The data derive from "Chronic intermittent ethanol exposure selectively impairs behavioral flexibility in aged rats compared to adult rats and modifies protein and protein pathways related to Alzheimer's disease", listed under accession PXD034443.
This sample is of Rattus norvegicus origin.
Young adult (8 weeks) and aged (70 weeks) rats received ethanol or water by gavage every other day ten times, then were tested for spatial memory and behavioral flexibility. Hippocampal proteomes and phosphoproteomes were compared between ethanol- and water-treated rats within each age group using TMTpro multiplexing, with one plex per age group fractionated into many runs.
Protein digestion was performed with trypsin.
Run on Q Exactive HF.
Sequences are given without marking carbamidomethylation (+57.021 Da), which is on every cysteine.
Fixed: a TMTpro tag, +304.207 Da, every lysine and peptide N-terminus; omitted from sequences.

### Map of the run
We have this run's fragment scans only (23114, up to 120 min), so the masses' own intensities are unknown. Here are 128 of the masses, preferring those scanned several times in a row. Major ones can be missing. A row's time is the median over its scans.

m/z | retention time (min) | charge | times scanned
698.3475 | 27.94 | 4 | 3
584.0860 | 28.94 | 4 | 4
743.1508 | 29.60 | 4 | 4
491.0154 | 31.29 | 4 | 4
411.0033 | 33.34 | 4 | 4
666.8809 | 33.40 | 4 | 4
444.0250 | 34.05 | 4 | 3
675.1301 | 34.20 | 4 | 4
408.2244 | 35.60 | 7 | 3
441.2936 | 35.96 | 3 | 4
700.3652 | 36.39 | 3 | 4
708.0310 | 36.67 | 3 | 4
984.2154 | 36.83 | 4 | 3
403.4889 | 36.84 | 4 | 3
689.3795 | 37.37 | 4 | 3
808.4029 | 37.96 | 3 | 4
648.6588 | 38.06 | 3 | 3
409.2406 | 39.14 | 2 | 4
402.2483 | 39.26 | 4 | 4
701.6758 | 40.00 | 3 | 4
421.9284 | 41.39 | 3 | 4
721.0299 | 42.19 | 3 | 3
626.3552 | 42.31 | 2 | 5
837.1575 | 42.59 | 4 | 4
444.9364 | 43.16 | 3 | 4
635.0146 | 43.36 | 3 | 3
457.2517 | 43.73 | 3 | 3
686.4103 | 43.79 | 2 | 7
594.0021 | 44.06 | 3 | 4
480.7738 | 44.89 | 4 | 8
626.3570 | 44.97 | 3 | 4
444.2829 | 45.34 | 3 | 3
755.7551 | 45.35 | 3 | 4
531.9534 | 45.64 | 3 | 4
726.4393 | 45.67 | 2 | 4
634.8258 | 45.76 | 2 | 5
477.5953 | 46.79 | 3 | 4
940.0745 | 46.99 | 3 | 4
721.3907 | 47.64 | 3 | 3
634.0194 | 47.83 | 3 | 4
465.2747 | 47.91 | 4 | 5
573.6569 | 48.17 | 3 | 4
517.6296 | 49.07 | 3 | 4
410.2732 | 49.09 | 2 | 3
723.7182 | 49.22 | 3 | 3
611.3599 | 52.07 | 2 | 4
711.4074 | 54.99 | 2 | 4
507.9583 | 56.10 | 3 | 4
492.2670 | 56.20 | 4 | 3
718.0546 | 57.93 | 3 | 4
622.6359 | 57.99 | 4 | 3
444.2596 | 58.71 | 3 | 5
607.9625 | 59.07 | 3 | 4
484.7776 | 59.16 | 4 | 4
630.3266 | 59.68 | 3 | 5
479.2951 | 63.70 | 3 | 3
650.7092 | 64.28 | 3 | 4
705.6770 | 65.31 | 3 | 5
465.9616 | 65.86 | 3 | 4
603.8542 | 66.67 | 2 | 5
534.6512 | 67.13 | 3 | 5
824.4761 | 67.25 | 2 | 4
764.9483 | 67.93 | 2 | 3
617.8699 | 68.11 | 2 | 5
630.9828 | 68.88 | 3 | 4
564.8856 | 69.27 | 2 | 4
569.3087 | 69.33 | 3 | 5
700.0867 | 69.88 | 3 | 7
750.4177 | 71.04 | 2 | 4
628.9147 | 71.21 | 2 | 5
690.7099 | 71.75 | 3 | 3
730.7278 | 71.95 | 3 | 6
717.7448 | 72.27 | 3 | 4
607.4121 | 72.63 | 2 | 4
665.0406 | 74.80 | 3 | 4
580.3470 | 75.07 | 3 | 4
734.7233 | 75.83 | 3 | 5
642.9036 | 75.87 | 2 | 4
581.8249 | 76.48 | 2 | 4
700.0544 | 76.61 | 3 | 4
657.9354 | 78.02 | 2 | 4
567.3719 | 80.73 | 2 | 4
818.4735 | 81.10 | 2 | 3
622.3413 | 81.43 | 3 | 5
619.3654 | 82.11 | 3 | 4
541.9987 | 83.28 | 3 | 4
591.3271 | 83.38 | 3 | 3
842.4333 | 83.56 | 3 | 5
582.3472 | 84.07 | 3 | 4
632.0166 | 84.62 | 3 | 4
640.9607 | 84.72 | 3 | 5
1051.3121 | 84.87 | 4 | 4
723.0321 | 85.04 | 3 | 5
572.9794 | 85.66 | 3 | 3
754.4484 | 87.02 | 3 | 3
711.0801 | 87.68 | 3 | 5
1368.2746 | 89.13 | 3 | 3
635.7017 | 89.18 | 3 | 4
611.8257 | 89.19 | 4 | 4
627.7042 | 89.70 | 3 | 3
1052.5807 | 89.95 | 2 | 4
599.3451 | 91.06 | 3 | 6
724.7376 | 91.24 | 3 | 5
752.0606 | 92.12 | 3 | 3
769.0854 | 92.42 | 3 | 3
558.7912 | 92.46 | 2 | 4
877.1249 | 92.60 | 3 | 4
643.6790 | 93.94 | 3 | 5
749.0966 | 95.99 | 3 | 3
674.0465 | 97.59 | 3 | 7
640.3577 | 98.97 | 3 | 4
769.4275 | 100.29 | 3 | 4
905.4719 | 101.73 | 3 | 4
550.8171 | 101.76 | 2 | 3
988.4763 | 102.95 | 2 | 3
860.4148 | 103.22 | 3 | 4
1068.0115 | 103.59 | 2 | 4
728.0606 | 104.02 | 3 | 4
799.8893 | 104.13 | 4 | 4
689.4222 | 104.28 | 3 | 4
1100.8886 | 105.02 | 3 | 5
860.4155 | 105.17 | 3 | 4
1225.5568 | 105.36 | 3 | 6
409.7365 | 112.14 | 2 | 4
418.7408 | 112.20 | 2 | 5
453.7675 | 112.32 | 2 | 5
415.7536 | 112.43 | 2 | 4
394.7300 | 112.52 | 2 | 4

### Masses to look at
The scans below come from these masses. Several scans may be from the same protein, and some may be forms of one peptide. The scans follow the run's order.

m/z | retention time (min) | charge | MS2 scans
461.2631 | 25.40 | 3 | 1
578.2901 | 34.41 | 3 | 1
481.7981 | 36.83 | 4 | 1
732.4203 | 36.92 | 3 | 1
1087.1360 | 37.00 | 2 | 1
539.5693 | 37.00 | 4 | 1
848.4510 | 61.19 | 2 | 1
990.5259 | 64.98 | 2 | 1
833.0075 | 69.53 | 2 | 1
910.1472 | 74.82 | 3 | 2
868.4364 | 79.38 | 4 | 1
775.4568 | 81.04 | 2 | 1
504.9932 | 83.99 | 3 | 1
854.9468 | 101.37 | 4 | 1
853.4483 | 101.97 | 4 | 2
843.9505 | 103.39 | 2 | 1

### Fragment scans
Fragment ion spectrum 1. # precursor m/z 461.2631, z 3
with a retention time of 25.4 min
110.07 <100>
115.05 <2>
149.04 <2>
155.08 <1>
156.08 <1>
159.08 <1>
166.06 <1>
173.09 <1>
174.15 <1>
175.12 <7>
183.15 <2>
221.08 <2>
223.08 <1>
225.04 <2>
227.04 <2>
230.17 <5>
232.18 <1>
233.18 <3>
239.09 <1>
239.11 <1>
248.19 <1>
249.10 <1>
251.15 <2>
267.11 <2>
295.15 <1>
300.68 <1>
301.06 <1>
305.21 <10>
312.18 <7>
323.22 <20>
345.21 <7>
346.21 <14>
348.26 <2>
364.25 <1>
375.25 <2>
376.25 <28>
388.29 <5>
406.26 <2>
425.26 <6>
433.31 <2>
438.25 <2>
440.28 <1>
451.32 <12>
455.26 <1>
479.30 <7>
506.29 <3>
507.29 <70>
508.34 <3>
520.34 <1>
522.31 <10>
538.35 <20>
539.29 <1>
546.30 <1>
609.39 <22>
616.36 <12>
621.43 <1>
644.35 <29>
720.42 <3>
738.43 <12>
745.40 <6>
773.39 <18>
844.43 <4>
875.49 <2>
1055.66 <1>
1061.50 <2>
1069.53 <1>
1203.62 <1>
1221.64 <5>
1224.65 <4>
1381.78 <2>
What it could be:
1. AMHEASK 0.99
Ion assignments:
  110.07 immonium H
  159.08 int(AS)
  239.11 int(HE-CO)
  249.10 int(HE-H2O)
  267.11 int(HE)
  305.21 tag ion
  348.26 a(1)
  376.25 b(1)
  433.31 y(1)-H2O
  438.25 y(5)++
  451.32 y(1)
  455.26 parent-H2O+++
  479.30 a(2)
  507.29 b(2)
  520.34 y(2)-H2O
  538.35 y(2)
  609.39 y(3)
  616.36 a(3)
  644.35 b(3)
  720.42 y(4)-H2O
  738.43 y(4)
  745.40 a(4)
  773.39 b(4)
  844.43 b(5)
  875.49 y(5)
  1381.78 parent

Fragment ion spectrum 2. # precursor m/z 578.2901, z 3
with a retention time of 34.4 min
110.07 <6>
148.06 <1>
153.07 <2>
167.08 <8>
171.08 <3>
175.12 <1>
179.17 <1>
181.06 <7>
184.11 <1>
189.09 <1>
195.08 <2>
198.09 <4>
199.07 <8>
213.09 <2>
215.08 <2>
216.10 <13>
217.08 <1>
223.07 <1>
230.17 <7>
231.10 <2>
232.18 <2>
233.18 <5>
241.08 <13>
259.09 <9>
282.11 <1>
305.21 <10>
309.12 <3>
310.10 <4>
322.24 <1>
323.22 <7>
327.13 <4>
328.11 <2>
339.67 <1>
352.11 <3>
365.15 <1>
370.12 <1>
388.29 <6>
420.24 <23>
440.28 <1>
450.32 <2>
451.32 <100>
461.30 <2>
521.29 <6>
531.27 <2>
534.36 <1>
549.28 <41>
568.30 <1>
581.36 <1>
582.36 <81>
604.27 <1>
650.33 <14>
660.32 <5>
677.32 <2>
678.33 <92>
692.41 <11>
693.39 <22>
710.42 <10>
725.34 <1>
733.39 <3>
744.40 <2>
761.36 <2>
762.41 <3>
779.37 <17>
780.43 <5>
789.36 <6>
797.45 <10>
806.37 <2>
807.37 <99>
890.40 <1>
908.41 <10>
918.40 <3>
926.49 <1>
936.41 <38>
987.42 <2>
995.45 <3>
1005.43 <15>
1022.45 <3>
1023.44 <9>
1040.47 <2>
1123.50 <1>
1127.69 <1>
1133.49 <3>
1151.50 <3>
What it could be:
1. DEEEESQMK 0.99
Ion assignments:
  189.09 int(ES-CO)
  198.09 int(SQ-H2O)
  199.07 int(ES-H2O)
  216.10 int(SQ)
  217.08 int(ES)
  231.10 int(EE-CO)
  241.08 int(EE-H2O)
  259.09 int(EE)
  305.21 tag ion
  420.24 b(1)
  451.32 y(1)
  521.29 a(2)
  531.27 b(2)-H2O
  549.28 b(2)
  582.36 y(2)
  650.33 a(3)
  660.32 b(3)-H2O
  678.33 b(3)
  692.41 y(3)-H2O
  693.39 y(3)-NH3
  710.42 y(3)
  779.37 a(4)
  780.43 y(4)-NH3
  789.36 b(4)-H2O
  797.45 y(4)
  807.37 b(4)
  908.41 a(5)
  918.40 b(5)-H2O
  926.49 y(5)
  936.41 b(5)
  995.45 a(6)
  1005.43 b(6)-H2O
  1023.44 b(6)
  1123.50 a(7)
  1133.49 b(7)-H2O
  1151.50 b(7)

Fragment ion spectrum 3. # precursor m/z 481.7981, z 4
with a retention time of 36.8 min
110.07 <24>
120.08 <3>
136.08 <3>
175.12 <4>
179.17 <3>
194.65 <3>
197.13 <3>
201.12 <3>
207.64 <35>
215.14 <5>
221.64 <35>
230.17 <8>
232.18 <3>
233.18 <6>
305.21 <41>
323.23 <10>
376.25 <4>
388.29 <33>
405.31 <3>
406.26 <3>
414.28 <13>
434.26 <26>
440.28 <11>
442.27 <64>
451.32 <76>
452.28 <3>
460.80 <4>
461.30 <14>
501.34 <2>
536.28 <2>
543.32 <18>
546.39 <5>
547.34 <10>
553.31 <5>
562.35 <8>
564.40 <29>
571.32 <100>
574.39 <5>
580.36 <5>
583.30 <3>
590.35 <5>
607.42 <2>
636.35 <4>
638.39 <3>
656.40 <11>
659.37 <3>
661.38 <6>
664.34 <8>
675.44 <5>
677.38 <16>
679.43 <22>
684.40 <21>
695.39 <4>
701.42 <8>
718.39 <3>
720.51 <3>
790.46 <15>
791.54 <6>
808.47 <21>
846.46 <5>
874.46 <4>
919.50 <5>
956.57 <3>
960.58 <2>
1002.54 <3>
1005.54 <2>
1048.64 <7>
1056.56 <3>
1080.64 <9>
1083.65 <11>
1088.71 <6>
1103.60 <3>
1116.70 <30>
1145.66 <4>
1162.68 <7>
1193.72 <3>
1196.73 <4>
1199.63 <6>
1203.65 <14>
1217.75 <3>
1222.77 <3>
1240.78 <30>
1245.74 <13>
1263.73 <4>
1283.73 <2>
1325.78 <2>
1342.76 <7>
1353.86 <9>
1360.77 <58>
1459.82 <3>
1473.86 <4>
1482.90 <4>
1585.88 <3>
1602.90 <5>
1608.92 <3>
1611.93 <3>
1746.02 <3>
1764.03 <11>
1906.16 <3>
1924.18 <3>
What it could be:
1. HELKEDIK 0.99
Ion assignments:
  110.07 immonium H
  221.64 b(1)++
  305.21 tag ion
  414.28 a(1)
  442.27 b(1)
  451.32 y(1)
  543.32 a(2)
  546.39 y(2)-H2O
  553.31 b(2)-H2O
  562.35 int(KE)
  564.40 y(2)
  571.32 b(2)
  656.40 a(3)
  659.37 int(KED-H2O)
  675.44 int(ELK)
  677.38 int(KED)
  679.43 y(3)
  684.40 b(3)
  790.46 y(4)-H2O
  808.47 y(4)
  1088.71 a(4)
  1116.70 b(4)
  1217.75 a(5)
  1222.77 y(5)-H2O
  1240.78 y(5)
  1245.74 b(5)
  1342.76 b(6)-H2O
  1353.86 y(6)
  1360.77 b(6)
  1473.86 b(7)
  1482.90 y(7)
  1924.18 parent

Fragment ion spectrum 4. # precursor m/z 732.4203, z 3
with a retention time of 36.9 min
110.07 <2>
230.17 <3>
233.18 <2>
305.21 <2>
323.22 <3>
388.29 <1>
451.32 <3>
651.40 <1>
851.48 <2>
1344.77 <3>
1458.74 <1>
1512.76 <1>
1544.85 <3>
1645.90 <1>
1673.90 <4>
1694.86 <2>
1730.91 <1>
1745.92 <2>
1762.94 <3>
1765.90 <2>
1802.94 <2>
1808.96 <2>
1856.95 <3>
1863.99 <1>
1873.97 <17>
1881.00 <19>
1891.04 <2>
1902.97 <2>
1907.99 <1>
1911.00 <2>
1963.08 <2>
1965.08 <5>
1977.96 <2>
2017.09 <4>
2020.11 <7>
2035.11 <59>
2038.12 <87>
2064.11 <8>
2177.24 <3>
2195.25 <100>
What it could be:
1. KQQSLEAEEAK with a sodium ion in place of a proton (+21.982 Da); the site is not settled 0.40
Ion assignments:
  305.21 tag ion
  451.32 y(1)
  651.40 y(3)
  851.48 y(5)
  1344.77 b(6)
  1458.74 y(10)
  1544.85 b(8)
  1645.90 a(9)
  1673.90 b(9)
  2195.25 parent

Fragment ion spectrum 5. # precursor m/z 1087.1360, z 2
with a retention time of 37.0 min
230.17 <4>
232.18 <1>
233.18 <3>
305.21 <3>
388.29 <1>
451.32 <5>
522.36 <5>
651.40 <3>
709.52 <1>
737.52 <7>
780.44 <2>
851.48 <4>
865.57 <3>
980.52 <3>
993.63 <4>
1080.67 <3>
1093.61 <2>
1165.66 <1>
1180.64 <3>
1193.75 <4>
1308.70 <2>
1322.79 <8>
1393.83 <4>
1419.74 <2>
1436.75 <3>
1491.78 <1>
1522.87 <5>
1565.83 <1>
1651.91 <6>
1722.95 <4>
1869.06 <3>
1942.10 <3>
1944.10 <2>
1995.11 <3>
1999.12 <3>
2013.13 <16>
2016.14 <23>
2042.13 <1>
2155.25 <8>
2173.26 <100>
What it could be:
1. KQQSLEAEEAK 0.99
Ion assignments:
  305.21 tag ion
  451.32 y(1)
  522.36 y(2)
  651.40 y(3)
  709.52 a(1)
  737.52 b(1)
  780.44 y(4)
  851.48 y(5)
  865.57 b(2)
  980.52 y(6)
  993.63 b(3)
  1080.67 b(4)
  1093.61 y(7)
  1180.64 y(8)
  1193.75 b(5)
  1308.70 y(9)
  1322.79 b(6)
  1393.83 b(7)
  1419.74 y(10)-NH3
  1436.75 y(10)
  1522.87 b(8)
  1651.91 b(9)
  1722.95 b(10)
  2173.26 parent

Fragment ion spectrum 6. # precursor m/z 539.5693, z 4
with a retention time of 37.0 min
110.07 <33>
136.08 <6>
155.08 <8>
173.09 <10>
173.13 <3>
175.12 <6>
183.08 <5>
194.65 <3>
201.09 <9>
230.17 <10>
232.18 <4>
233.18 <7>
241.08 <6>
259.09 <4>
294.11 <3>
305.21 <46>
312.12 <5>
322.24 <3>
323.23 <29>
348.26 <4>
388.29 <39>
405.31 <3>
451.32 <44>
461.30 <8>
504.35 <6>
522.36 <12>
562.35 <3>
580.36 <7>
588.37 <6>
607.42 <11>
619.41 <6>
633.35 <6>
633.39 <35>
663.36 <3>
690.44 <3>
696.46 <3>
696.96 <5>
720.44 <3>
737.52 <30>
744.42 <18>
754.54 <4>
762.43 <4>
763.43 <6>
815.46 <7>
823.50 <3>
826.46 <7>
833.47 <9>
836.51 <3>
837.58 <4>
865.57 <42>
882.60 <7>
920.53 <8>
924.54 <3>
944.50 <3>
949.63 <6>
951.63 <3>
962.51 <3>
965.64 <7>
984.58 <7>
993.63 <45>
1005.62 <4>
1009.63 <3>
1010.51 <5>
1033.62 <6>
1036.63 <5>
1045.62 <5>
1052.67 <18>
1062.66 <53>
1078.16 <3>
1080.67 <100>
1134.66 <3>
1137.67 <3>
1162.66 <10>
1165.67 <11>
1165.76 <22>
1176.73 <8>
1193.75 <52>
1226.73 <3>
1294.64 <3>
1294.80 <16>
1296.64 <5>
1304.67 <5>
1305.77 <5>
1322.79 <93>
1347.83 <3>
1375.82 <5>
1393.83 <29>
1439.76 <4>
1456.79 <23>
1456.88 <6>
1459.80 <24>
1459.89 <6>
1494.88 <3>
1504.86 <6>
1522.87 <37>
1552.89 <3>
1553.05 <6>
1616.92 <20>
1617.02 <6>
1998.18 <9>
Relative to scan 5, the neutral mass is about 18.01 Da lighter. Recurring here: scan 5's b(3), b(4), b(5), b(6), b(7), b(8), y(1) and y(2). Moved by the same mass: scan 5's y(3) to 633.39, y(4) to 762.43, y(5) to 833.47, y(6) to 962.51.
What it could be:
1. KQQSLEAEE[-18.0106]AK 0.80
2. KQQSLEAE[-18.0106]EAK 0.10
Ion assignments (top candidate):
  155.08 int(E[-18.0106]A-CO)
  173.09 int(EA-CO)
  183.08 int(E[-18.0106]A)
  201.09 int(EA)
  241.08 int(EE[-18.0106])
  294.11 int(AEE[-18.0106]-H2O)
  305.21 tag ion
  312.12 int(AEE[-18.0106])
  451.32 y(1)
  504.35 y(2)-H2O
  522.36 y(2)
  588.37 b(5)-H2O++
  633.39 y(3)
  737.52 b(1)
  744.42 y(4)-H2O
  762.43 y(4)
  815.46 y(5)-H2O
  833.47 y(5)
  837.58 a(2)
  865.57 b(2)
  944.50 y(6)-H2O
  962.51 y(6)
  965.64 a(3)
  993.63 b(3)
  1052.67 a(4)
  1062.66 b(4)-H2O
  1080.67 b(4)
  1165.76 a(5)
  1176.73 b(5)-NH3
  1193.75 b(5)
  1294.80 a(6)
  1305.77 b(6)-NH3
  1322.79 b(6)
  1375.82 b(7)-H2O
  1393.83 b(7)
  1494.88 a(8)
  1504.86 b(8)-H2O
  1522.87 b(8)

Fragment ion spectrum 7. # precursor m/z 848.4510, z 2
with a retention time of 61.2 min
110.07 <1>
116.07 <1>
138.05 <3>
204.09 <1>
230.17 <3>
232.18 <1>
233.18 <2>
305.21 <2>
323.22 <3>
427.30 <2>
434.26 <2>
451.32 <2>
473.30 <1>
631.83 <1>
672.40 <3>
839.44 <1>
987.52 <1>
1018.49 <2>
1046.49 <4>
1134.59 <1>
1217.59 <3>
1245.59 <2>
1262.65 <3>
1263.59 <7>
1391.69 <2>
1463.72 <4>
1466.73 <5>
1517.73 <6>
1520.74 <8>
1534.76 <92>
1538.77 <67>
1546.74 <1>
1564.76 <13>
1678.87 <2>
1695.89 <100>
What it could be:
1. EQFWEQAK with a sodium ion in place of a proton (+21.982 Da); the site is not settled 0.40
Ion assignments:
  305.21 tag ion
  434.26 b(1)
  451.32 y(1)
  631.83 y(7)++
  839.44 parent-H2O++
  987.52 y(5)
  1018.49 a(5)
  1046.49 b(5)
  1134.59 y(6)
  1217.59 a(7)
  1245.59 b(7)
  1262.65 y(7)
  1695.89 parent

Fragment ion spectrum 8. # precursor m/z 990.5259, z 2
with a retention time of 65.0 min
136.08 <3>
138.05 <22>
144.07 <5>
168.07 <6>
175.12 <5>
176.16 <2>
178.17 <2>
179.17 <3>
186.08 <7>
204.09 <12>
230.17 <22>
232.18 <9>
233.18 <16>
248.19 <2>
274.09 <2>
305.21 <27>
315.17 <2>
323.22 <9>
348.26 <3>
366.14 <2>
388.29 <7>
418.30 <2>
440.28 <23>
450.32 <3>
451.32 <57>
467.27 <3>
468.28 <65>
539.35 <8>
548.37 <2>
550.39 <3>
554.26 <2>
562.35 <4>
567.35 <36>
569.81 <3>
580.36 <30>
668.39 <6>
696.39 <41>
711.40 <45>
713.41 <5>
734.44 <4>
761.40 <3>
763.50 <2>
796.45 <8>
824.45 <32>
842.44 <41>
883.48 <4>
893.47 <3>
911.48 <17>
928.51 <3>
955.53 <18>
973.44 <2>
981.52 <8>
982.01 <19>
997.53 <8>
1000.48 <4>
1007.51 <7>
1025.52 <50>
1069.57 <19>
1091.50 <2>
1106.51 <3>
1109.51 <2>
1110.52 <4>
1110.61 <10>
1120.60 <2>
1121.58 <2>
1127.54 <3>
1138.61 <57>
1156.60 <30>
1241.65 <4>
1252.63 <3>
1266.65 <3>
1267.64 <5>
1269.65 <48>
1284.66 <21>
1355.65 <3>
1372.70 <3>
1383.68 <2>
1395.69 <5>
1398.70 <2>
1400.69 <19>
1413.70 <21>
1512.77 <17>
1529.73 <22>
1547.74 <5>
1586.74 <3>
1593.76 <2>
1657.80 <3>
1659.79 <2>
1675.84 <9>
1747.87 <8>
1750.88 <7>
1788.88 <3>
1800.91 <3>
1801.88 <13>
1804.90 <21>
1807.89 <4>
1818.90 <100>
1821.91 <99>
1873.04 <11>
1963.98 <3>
What it could be:
1. YVEQSNLMMEK 0.99
Ion assignments:
  136.08 immonium Y
  305.21 tag ion
  315.17 int(SNL)
  440.28 a(1)
  451.32 y(1)
  468.28 b(1)
  539.35 a(2)
  562.35 y(2)-H2O
  567.35 b(2)
  580.36 y(2)
  668.39 a(3)
  696.39 b(3)
  711.40 y(3)
  796.45 a(4)
  824.45 b(4)
  842.44 y(4)
  883.48 a(5)
  893.47 b(5)-H2O
  911.48 b(5)
  955.53 y(5)
  981.52 parent-H2O++
  982.01 parent-NH3++
  997.53 a(6)
  1007.51 b(6)-H2O
  1025.52 b(6)
  1069.57 y(6)
  1110.61 a(7)
  1120.60 b(7)-H2O
  1121.58 b(7)-NH3
  1138.61 b(7)
  1156.60 y(7)
  1241.65 a(8)
  1252.63 b(8)-NH3
  1266.65 y(8)-H2O
  1267.64 y(8)-NH3
  1269.65 b(8)
  1284.66 y(8)
  1372.70 a(9)
  1395.69 y(9)-H2O
  1400.69 b(9)
  1413.70 y(9)
  1512.77 y(10)
  1529.73 b(10)

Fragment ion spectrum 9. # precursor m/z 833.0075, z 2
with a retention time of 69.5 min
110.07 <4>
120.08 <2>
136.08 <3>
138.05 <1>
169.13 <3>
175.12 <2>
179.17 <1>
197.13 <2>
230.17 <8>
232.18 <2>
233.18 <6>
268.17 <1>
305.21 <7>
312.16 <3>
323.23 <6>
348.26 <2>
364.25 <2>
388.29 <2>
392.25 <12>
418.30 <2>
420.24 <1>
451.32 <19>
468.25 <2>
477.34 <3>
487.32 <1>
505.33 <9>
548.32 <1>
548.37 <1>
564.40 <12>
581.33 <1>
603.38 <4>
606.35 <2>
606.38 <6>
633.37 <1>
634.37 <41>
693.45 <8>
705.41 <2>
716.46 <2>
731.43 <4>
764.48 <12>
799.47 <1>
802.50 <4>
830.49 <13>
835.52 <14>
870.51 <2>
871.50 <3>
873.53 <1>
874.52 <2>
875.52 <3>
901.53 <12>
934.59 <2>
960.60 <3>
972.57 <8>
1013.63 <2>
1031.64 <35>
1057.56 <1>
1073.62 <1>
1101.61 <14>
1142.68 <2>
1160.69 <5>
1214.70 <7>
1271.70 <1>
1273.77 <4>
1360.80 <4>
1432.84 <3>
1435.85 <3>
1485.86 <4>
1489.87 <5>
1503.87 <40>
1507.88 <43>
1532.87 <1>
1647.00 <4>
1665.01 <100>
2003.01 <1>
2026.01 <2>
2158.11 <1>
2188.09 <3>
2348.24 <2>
What it could be:
1. DVSVPVAEIK 0.99
Ion assignments:
  268.17 int(PVA)
  305.21 tag ion
  392.25 a(1)
  420.24 b(1)
  451.32 y(1)
  564.40 y(2)
  606.35 b(3)
  693.45 y(3)
  705.41 b(4)
  764.48 y(4)
  873.53 a(6)
  901.53 b(6)
  960.60 y(6)
  972.57 b(7)
  1073.62 a(8)
  1101.61 b(8)
  1214.70 b(9)
  1665.01 parent

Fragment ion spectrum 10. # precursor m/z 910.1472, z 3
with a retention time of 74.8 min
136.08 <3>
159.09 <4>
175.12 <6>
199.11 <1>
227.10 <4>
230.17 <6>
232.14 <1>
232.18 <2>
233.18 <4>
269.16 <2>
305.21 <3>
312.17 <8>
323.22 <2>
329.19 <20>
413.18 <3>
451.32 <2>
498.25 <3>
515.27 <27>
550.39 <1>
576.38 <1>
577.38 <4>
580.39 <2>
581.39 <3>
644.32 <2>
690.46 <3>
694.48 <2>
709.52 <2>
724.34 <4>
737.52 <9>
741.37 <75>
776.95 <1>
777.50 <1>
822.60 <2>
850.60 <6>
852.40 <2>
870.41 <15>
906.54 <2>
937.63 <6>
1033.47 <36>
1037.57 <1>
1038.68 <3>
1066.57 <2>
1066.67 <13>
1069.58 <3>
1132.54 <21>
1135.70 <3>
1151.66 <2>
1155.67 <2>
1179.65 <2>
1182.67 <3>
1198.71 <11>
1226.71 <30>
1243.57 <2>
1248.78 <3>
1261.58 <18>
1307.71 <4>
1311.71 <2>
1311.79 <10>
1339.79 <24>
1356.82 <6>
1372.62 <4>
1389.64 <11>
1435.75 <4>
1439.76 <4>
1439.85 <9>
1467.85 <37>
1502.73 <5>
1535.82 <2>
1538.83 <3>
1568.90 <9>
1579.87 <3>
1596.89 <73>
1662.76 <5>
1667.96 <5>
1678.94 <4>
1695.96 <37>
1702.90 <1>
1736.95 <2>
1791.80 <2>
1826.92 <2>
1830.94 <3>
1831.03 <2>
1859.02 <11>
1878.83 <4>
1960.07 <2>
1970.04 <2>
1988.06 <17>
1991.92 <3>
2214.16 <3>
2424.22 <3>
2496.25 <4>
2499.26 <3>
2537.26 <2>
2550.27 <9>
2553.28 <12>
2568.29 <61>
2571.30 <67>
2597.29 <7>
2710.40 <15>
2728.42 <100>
What it could be:
1. KLSECLQEVYEPEWPGR 0.99
Ion assignments:
  136.08 immonium Y
  159.09 immonium W
  175.12 y(1)
  199.11 int(EP-CO)
  227.10 int(EP)
  232.14 y(2)
  305.21 tag ion
  312.17 y(3)-NH3
  329.19 y(3)
  413.18 int(PEW)
  498.25 y(4)-NH3
  515.27 y(4)
  644.32 y(5)
  709.52 a(1)
  724.34 y(6)-NH3
  737.52 b(1)
  741.37 y(6)
  822.60 a(2)
  850.60 b(2)
  852.40 y(7)-H2O
  870.41 y(7)
  937.63 b(3)
  1033.47 y(8)
  1038.68 a(4)
  1066.67 b(4)
  1132.54 y(9)
  1198.71 a(5)
  1226.71 b(5)
  1243.57 y(10)-H2O
  1261.58 y(10)
  1311.79 a(6)
  1339.79 b(6)
  1372.62 y(11)-NH3
  1389.64 y(11)
  1439.85 a(7)
  1467.85 b(7)
  1502.73 y(12)
  1568.90 a(8)
  1579.87 b(8)-NH3
  1596.89 b(8)
  1662.76 y(13)
  1667.96 a(9)
  1678.94 b(9)-NH3
  1695.96 b(9)
  1791.80 y(14)
  1831.03 a(10)
  1859.02 b(10)
  1878.83 y(15)
  1960.07 a(11)
  1970.04 b(11)-H2O
  1988.06 b(11)
  1991.92 y(16)
  2214.16 b(13)
  2728.42 parent

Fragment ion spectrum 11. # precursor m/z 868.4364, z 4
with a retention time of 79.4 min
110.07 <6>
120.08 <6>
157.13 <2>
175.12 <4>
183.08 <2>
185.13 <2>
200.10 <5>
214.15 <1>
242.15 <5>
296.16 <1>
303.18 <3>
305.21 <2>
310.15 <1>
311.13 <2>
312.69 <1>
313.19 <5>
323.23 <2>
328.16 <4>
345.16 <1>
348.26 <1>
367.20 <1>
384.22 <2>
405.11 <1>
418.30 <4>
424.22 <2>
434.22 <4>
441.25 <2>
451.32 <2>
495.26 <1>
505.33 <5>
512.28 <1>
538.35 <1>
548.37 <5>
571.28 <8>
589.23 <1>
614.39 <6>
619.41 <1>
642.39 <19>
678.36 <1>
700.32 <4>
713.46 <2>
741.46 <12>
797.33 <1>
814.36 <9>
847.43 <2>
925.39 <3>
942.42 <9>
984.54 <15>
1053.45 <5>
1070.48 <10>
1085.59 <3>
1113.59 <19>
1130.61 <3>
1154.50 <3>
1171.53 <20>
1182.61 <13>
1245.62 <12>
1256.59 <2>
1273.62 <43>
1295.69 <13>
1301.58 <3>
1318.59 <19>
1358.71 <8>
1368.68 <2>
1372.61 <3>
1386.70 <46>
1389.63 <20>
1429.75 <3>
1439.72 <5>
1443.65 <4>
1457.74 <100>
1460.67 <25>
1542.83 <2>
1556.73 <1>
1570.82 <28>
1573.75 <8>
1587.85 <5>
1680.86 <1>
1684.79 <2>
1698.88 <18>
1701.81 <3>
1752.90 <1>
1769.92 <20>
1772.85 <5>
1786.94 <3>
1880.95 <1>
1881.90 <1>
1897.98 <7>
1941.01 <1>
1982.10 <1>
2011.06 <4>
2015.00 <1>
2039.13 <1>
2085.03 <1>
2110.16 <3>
What it could be:
1. LSHVQDECLALQAQIAAFTQQNEHMQR 0.99
Ion assignments:
  110.07 immonium H
  120.08 immonium F
  157.13 int(LA-CO)
  175.12 y(1)
  185.13 int(LA)
  200.10 int(QA)
  214.15 int(LQ-CO)
  242.15 int(LQ)
  303.18 y(2)
  305.21 tag ion
  312.69 b(3)-H2O++
  313.19 int(ALQ)
  328.16 int(QAQ)
  345.16 int(CLA)
  384.22 int(ALQA)
  405.11 int(DEC)
  418.30 b(1)
  434.22 y(3)
  441.25 int(LQAQ)
  505.33 b(2)
  571.28 y(4)
  614.39 a(3)
  642.39 b(3)
  700.32 y(5)
  713.46 a(4)
  741.46 b(4)
  797.33 y(6)-NH3
  814.36 y(6)
  925.39 y(7)-NH3
  942.42 y(7)
  984.54 b(6)
  1053.45 y(8)-NH3
  1070.48 y(8)
  1085.59 a(7)
  1113.59 b(7)
  1154.50 y(9)-NH3
  1171.53 y(9)
  1245.62 a(8)
  1256.59 b(8)-NH3
  1273.62 b(8)
  1301.58 y(10)-NH3
  1318.59 y(10)
  1358.71 a(9)
  1368.68 b(9)-H2O
  1372.61 y(11)-NH3
  1386.70 b(9)
  1389.63 y(11)
  1429.75 a(10)
  1439.72 b(10)-H2O
  1443.65 y(12)-NH3
  1457.74 b(10)
  1460.67 y(12)
  1542.83 a(11)
  1556.73 y(13)-NH3
  1570.82 b(11)
  1573.75 y(13)
  1680.86 b(12)-H2O
  1684.79 y(14)-NH3
  1698.88 b(12)
  1701.81 y(14)
  1752.90 b(13)-NH3
  1769.92 b(13)
  1772.85 y(15)
  1880.95 b(14)-NH3
  1897.98 b(14)
  2011.06 b(15)
  2085.03 y(18)

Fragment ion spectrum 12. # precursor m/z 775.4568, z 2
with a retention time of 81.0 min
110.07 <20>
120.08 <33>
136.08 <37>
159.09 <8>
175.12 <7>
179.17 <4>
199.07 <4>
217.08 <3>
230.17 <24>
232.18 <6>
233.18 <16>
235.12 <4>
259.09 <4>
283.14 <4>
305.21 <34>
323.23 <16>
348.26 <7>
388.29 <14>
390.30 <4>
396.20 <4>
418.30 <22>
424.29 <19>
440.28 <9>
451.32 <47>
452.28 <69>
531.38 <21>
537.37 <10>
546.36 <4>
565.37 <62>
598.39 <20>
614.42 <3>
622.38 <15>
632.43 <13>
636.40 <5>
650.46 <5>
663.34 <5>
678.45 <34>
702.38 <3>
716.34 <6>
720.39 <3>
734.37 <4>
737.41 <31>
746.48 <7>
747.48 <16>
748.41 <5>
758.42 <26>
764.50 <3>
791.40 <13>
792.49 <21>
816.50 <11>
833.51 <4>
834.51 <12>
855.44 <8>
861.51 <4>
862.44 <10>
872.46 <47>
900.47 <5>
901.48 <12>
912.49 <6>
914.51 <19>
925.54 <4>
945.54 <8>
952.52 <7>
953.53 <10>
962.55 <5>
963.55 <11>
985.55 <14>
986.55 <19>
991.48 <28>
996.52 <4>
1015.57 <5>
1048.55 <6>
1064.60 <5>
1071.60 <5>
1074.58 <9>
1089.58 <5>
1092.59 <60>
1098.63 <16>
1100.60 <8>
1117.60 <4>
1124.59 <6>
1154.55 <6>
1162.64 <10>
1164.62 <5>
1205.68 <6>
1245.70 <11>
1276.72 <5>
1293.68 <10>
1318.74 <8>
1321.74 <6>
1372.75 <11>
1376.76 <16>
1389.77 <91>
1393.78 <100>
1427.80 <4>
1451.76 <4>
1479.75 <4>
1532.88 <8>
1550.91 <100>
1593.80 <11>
What it could be:
1. FIINCFK 0.99
Ion assignments:
  120.08 immonium F
  305.21 tag ion
  424.29 a(1)
  451.32 y(1)
  452.28 b(1)
  537.37 a(2)
  565.37 b(2)
  598.39 y(2)
  650.46 a(3)
  678.45 b(3)
  758.42 y(3)
  764.50 a(4)
  792.49 b(4)
  855.44 y(4)-NH3
  872.46 y(4)
  952.52 b(5)
  985.55 y(5)
  1098.63 y(6)

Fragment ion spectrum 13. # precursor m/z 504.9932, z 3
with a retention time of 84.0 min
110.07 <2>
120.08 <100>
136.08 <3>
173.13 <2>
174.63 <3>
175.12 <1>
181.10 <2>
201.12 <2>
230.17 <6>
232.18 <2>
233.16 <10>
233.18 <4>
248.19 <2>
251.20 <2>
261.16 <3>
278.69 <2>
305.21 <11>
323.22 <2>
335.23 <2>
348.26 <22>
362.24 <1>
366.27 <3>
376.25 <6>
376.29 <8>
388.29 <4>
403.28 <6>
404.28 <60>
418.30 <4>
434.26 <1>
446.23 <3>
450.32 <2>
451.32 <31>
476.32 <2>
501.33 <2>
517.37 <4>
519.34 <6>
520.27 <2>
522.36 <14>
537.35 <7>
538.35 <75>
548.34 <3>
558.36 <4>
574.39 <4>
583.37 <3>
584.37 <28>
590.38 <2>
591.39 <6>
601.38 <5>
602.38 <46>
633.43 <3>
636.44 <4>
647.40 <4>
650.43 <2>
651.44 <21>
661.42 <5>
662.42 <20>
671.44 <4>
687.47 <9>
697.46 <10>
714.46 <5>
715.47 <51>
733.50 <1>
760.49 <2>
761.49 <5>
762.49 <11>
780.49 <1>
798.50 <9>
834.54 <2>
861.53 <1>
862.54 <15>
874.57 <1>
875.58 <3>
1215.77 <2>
What it could be:
1. VPTIFLSK 0.99
Ion assignments:
  120.08 immonium F
  173.13 int(LS-CO)
  201.12 int(LS)
  233.16 int(IF-CO)
  261.16 int(IF)
  305.21 tag ion
  376.29 a(1)
  404.28 b(1)
  451.32 y(1)
  501.33 b(2)
  538.35 y(2)
  574.39 a(3)
  584.37 b(3)-H2O
  602.38 b(3)
  633.43 y(3)-H2O
  651.44 y(3)
  687.47 a(4)
  697.46 b(4)-H2O
  715.47 b(4)
  780.49 y(4)-H2O
  798.50 y(4)
  834.54 a(5)
  862.54 b(5)

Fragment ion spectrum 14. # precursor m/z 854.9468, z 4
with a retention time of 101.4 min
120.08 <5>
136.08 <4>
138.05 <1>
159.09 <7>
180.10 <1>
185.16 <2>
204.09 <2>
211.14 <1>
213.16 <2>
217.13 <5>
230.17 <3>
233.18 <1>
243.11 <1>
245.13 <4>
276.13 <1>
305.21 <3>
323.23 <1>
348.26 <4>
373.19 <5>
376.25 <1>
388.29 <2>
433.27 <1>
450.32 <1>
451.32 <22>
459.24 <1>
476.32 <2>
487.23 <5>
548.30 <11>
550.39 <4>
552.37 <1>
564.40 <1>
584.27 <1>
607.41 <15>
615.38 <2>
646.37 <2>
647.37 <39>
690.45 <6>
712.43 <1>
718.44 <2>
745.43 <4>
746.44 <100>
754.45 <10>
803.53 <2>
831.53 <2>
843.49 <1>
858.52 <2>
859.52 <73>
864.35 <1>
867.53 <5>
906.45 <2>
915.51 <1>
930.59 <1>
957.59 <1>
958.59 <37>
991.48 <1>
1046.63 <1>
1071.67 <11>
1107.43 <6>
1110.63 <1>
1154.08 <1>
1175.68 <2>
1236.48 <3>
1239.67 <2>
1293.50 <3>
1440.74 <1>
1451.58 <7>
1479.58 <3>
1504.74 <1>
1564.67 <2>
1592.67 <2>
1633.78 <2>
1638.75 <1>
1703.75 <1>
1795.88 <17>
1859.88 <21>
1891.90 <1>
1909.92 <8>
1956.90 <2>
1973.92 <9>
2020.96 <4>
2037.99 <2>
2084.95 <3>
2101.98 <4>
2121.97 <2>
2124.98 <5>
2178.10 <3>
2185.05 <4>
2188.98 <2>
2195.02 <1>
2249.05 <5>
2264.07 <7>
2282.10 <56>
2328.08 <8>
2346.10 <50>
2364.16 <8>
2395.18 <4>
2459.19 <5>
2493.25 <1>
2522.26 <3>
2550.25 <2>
What it could be:
1. AGDVVLVIPFQNPEEQDEGWLM[+15.9949]GVK and a sodium ion in place of a proton (+21.982 Da), position not fixed by the fragments 0.90
Ion assignments:
  120.08 immonium F
  159.09 immonium W
  185.16 int(VL-CO)
  211.14 int(IP)
  213.16 int(VL)
  217.13 int(PF-CO)
  243.11 int(QN)
  245.13 int(PF)
  276.13 int(FQ)
  305.21 tag ion
  348.26 a(1)
  373.19 int(PFQ)
  376.25 b(1)
  433.27 b(2)
  451.32 y(1)
  487.23 int(PFQN)
  548.30 b(3)
  550.39 y(2)
  607.41 y(3)
  647.37 b(4)
  690.45 y(4)-CH4SO
  718.44 a(5)
  746.44 b(5)
  754.45 y(4)
  803.53 y(5)-CH4SO
  831.53 a(6)
  859.52 b(6)
  867.53 y(5)
  930.59 a(7)
  958.59 b(7)
  1046.63 y(7)-CH4SO
  1071.67 b(8)
  1110.63 y(7)
  1175.68 y(8)-CH4SO
  1239.67 y(8)
  1440.74 y(10)-CH4SO
  1504.74 y(10)
  1633.78 y(11)
  1795.88 y(13)-CH4SO
  1859.88 y(13)
  1909.92 y(14)-CH4SO
  1956.90 y(14)-NH3
  1973.92 y(14)
  2037.99 y(15)-CH4SO
  2084.95 y(15)-NH3
  2101.98 y(15)
  2178.10 b(17)
  2185.05 y(16)-CH4SO
  2249.05 y(16)
  2282.10 y(17)-CH4SO
  2328.08 y(17)-H2O
  2346.10 y(17)
  2364.16 b(19)
  2395.18 y(18)-CH4SO
  2459.19 y(18)
  2522.26 a(20)
  2550.25 b(20)

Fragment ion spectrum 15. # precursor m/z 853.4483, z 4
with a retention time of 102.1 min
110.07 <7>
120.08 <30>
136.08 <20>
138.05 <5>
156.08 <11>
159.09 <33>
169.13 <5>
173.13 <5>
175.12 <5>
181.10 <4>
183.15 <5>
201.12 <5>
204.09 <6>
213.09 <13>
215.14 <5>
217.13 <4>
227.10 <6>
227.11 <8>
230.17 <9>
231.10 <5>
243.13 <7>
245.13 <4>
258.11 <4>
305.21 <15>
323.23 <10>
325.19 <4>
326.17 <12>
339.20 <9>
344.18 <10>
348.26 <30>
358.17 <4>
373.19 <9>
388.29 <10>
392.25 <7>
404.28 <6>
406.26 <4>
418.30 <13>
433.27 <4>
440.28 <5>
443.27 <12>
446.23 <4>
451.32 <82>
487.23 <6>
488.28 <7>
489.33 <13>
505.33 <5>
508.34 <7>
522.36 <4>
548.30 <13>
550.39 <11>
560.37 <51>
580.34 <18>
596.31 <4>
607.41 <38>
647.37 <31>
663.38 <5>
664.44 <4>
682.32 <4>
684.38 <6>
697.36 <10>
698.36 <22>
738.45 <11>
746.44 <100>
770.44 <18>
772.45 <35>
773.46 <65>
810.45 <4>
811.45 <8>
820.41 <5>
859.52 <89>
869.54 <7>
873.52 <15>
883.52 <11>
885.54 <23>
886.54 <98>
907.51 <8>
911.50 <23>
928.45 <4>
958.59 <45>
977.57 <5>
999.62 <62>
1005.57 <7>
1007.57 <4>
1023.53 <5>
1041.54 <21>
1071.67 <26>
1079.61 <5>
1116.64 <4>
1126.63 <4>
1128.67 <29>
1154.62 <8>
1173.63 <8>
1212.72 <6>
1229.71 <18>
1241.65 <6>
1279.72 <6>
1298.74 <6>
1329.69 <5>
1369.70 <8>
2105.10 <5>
Relative to scan 14, this peptide measures about 5.99 Da lighter. The peaks in common include scan 14's b(4), b(5), b(6), b(7), b(8), y(1), y(2) and y(3).
What it could be:
1. AGDVVLVIPFQNPEEQDEGWLM[+31.9898]GVK 0.85
Ion assignments:
  120.08 immonium F
  159.09 immonium W
  305.21 tag ion
  348.26 a(1)
  373.19 int(PFQ)
  433.27 b(2)
  451.32 y(1)
  487.23 int(PFQN)
  548.30 b(3)
  550.39 y(2)
  607.41 y(3)
  647.37 b(4)
  746.44 b(5)
  770.44 y(4)
  859.52 b(6)
  883.52 y(5)
  958.59 b(7)
  1071.67 b(8)
  1126.63 y(7)

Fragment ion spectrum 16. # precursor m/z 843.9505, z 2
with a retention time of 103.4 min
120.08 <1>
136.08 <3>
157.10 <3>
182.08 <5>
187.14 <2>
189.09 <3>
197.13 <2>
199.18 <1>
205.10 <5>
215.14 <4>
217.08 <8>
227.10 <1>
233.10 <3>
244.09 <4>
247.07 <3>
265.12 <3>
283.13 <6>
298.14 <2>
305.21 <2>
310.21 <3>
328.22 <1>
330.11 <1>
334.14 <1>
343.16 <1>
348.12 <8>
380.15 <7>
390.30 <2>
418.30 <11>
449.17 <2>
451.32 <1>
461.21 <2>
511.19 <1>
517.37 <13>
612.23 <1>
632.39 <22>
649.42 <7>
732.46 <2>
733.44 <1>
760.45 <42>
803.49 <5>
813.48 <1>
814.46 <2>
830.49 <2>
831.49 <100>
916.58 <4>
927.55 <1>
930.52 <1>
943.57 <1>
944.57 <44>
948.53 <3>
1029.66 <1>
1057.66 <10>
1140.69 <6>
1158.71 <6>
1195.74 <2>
What it could be:
1. LVDQALLTMDTY 0.99
Ion assignments:
  136.08 immonium Y
  182.08 y(1)
  187.14 int(LT-CO)
  189.09 int(DT-CO)
  197.13 int(LT-H2O)
  205.10 int(TM-CO)
  215.14 int(LT)
  217.08 int(DT)
  233.10 int(TM)
  244.09 int(DQ)
  247.07 int(MD)
  265.12 y(2)-H2O
  283.13 y(2)
  305.21 tag ion
  310.21 int(LLT-H2O)
  328.22 int(LLT)
  330.11 int(TMD-H2O)
  343.16 int(VDQ)
  348.12 int(TMD)
  380.15 y(3)-H2O
  390.30 a(1)
  418.30 b(1)
  449.17 int(TMDT)
  461.21 int(LTMD)
  511.19 y(4)-H2O
  517.37 b(2)
  612.23 y(5)-H2O
  632.39 b(3)
  732.46 a(4)
  760.45 b(4)
  803.49 a(5)
  813.48 b(5)-H2O
  814.46 b(5)-NH3
  831.49 b(5)
  916.58 a(6)
  927.55 b(6)-NH3
  944.57 b(6)
  1029.66 a(7)
  1057.66 b(7)
  1140.69 b(8)-H2O
  1158.71 b(8)

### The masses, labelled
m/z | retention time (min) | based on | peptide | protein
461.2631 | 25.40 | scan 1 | AMHEASK | Bin1
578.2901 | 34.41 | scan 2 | DEEEESQMK | Dbn1
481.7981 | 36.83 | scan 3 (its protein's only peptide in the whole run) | HELKEDIK | Kcnh1 (rests on one peptide)
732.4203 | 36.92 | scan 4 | KQQSLEAEEAK with a sodium ion in place of a proton (+21.982 Da) (unlocalised) (only a guess) | Dbn1, if the peptide is right
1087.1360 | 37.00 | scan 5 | KQQSLEAEEAK | Dbn1
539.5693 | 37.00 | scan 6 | KQQSLEAEE[-18.0106]AK (site uncertain) | Dbn1
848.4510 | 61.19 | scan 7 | EQFWEQAK, carrying a sodium ion in place of a proton (+21.982 Da) at an undetermined site (only a guess) | Dbn1, if the peptide is right
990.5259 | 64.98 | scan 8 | YVEQSNLMMEK | Fkbp15
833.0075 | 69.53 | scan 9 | DVSVPVAEIK | Pacs1
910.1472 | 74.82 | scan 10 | KLSECLQEVYEPEWPGR | Bin1
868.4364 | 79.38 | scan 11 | LSHVQDECLALQAQIAAFTQQNEHMQR | Fkbp15
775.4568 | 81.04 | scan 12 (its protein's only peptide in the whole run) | FIINCFK | Mospd2 (rests on one peptide)
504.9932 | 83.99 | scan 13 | VPTIFLSK | Pacs1
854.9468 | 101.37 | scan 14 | AGDVVLVIPFQNPEEQDEGWLM[+15.9949]GVK with a sodium ion in place of a proton (+21.982 Da) (unlocalised) | Bin1
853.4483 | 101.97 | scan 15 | AGDVVLVIPFQNPEEQDEGWLM[+31.9898]GVK | Bin1
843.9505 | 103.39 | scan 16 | LVDQALLTMDTY | Bin1

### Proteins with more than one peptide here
- Scans 1, 10, 14, 15 and 16: 4 peptides of Myc box-dependent-interacting protein 1 (Bin1, O08839). These scans cover residues 74-97, 118-129 and 538-562 of its 588 residues.
- Scans 2, 5 and 6: 2 peptides of Drebrin (Dbn1, Q07266). These scans cover residues 238-248 and 262-270 of its 707 residues. Scans 4 and 7 may belong here too.
- Scans 8 and 11: 2 peptides of peptidylprolyl isomerase (Fkbp15, A0A8I5ZXY2). These scans cover residues 577-587 and 810-836 of its 1187 residues.
- Scans 9 and 13: 2 peptides of Phosphofurin acidic cluster sorting protein 1 (Pacs1, O88588). These scans cover residues 238-247 and 884-891 of its 961 residues.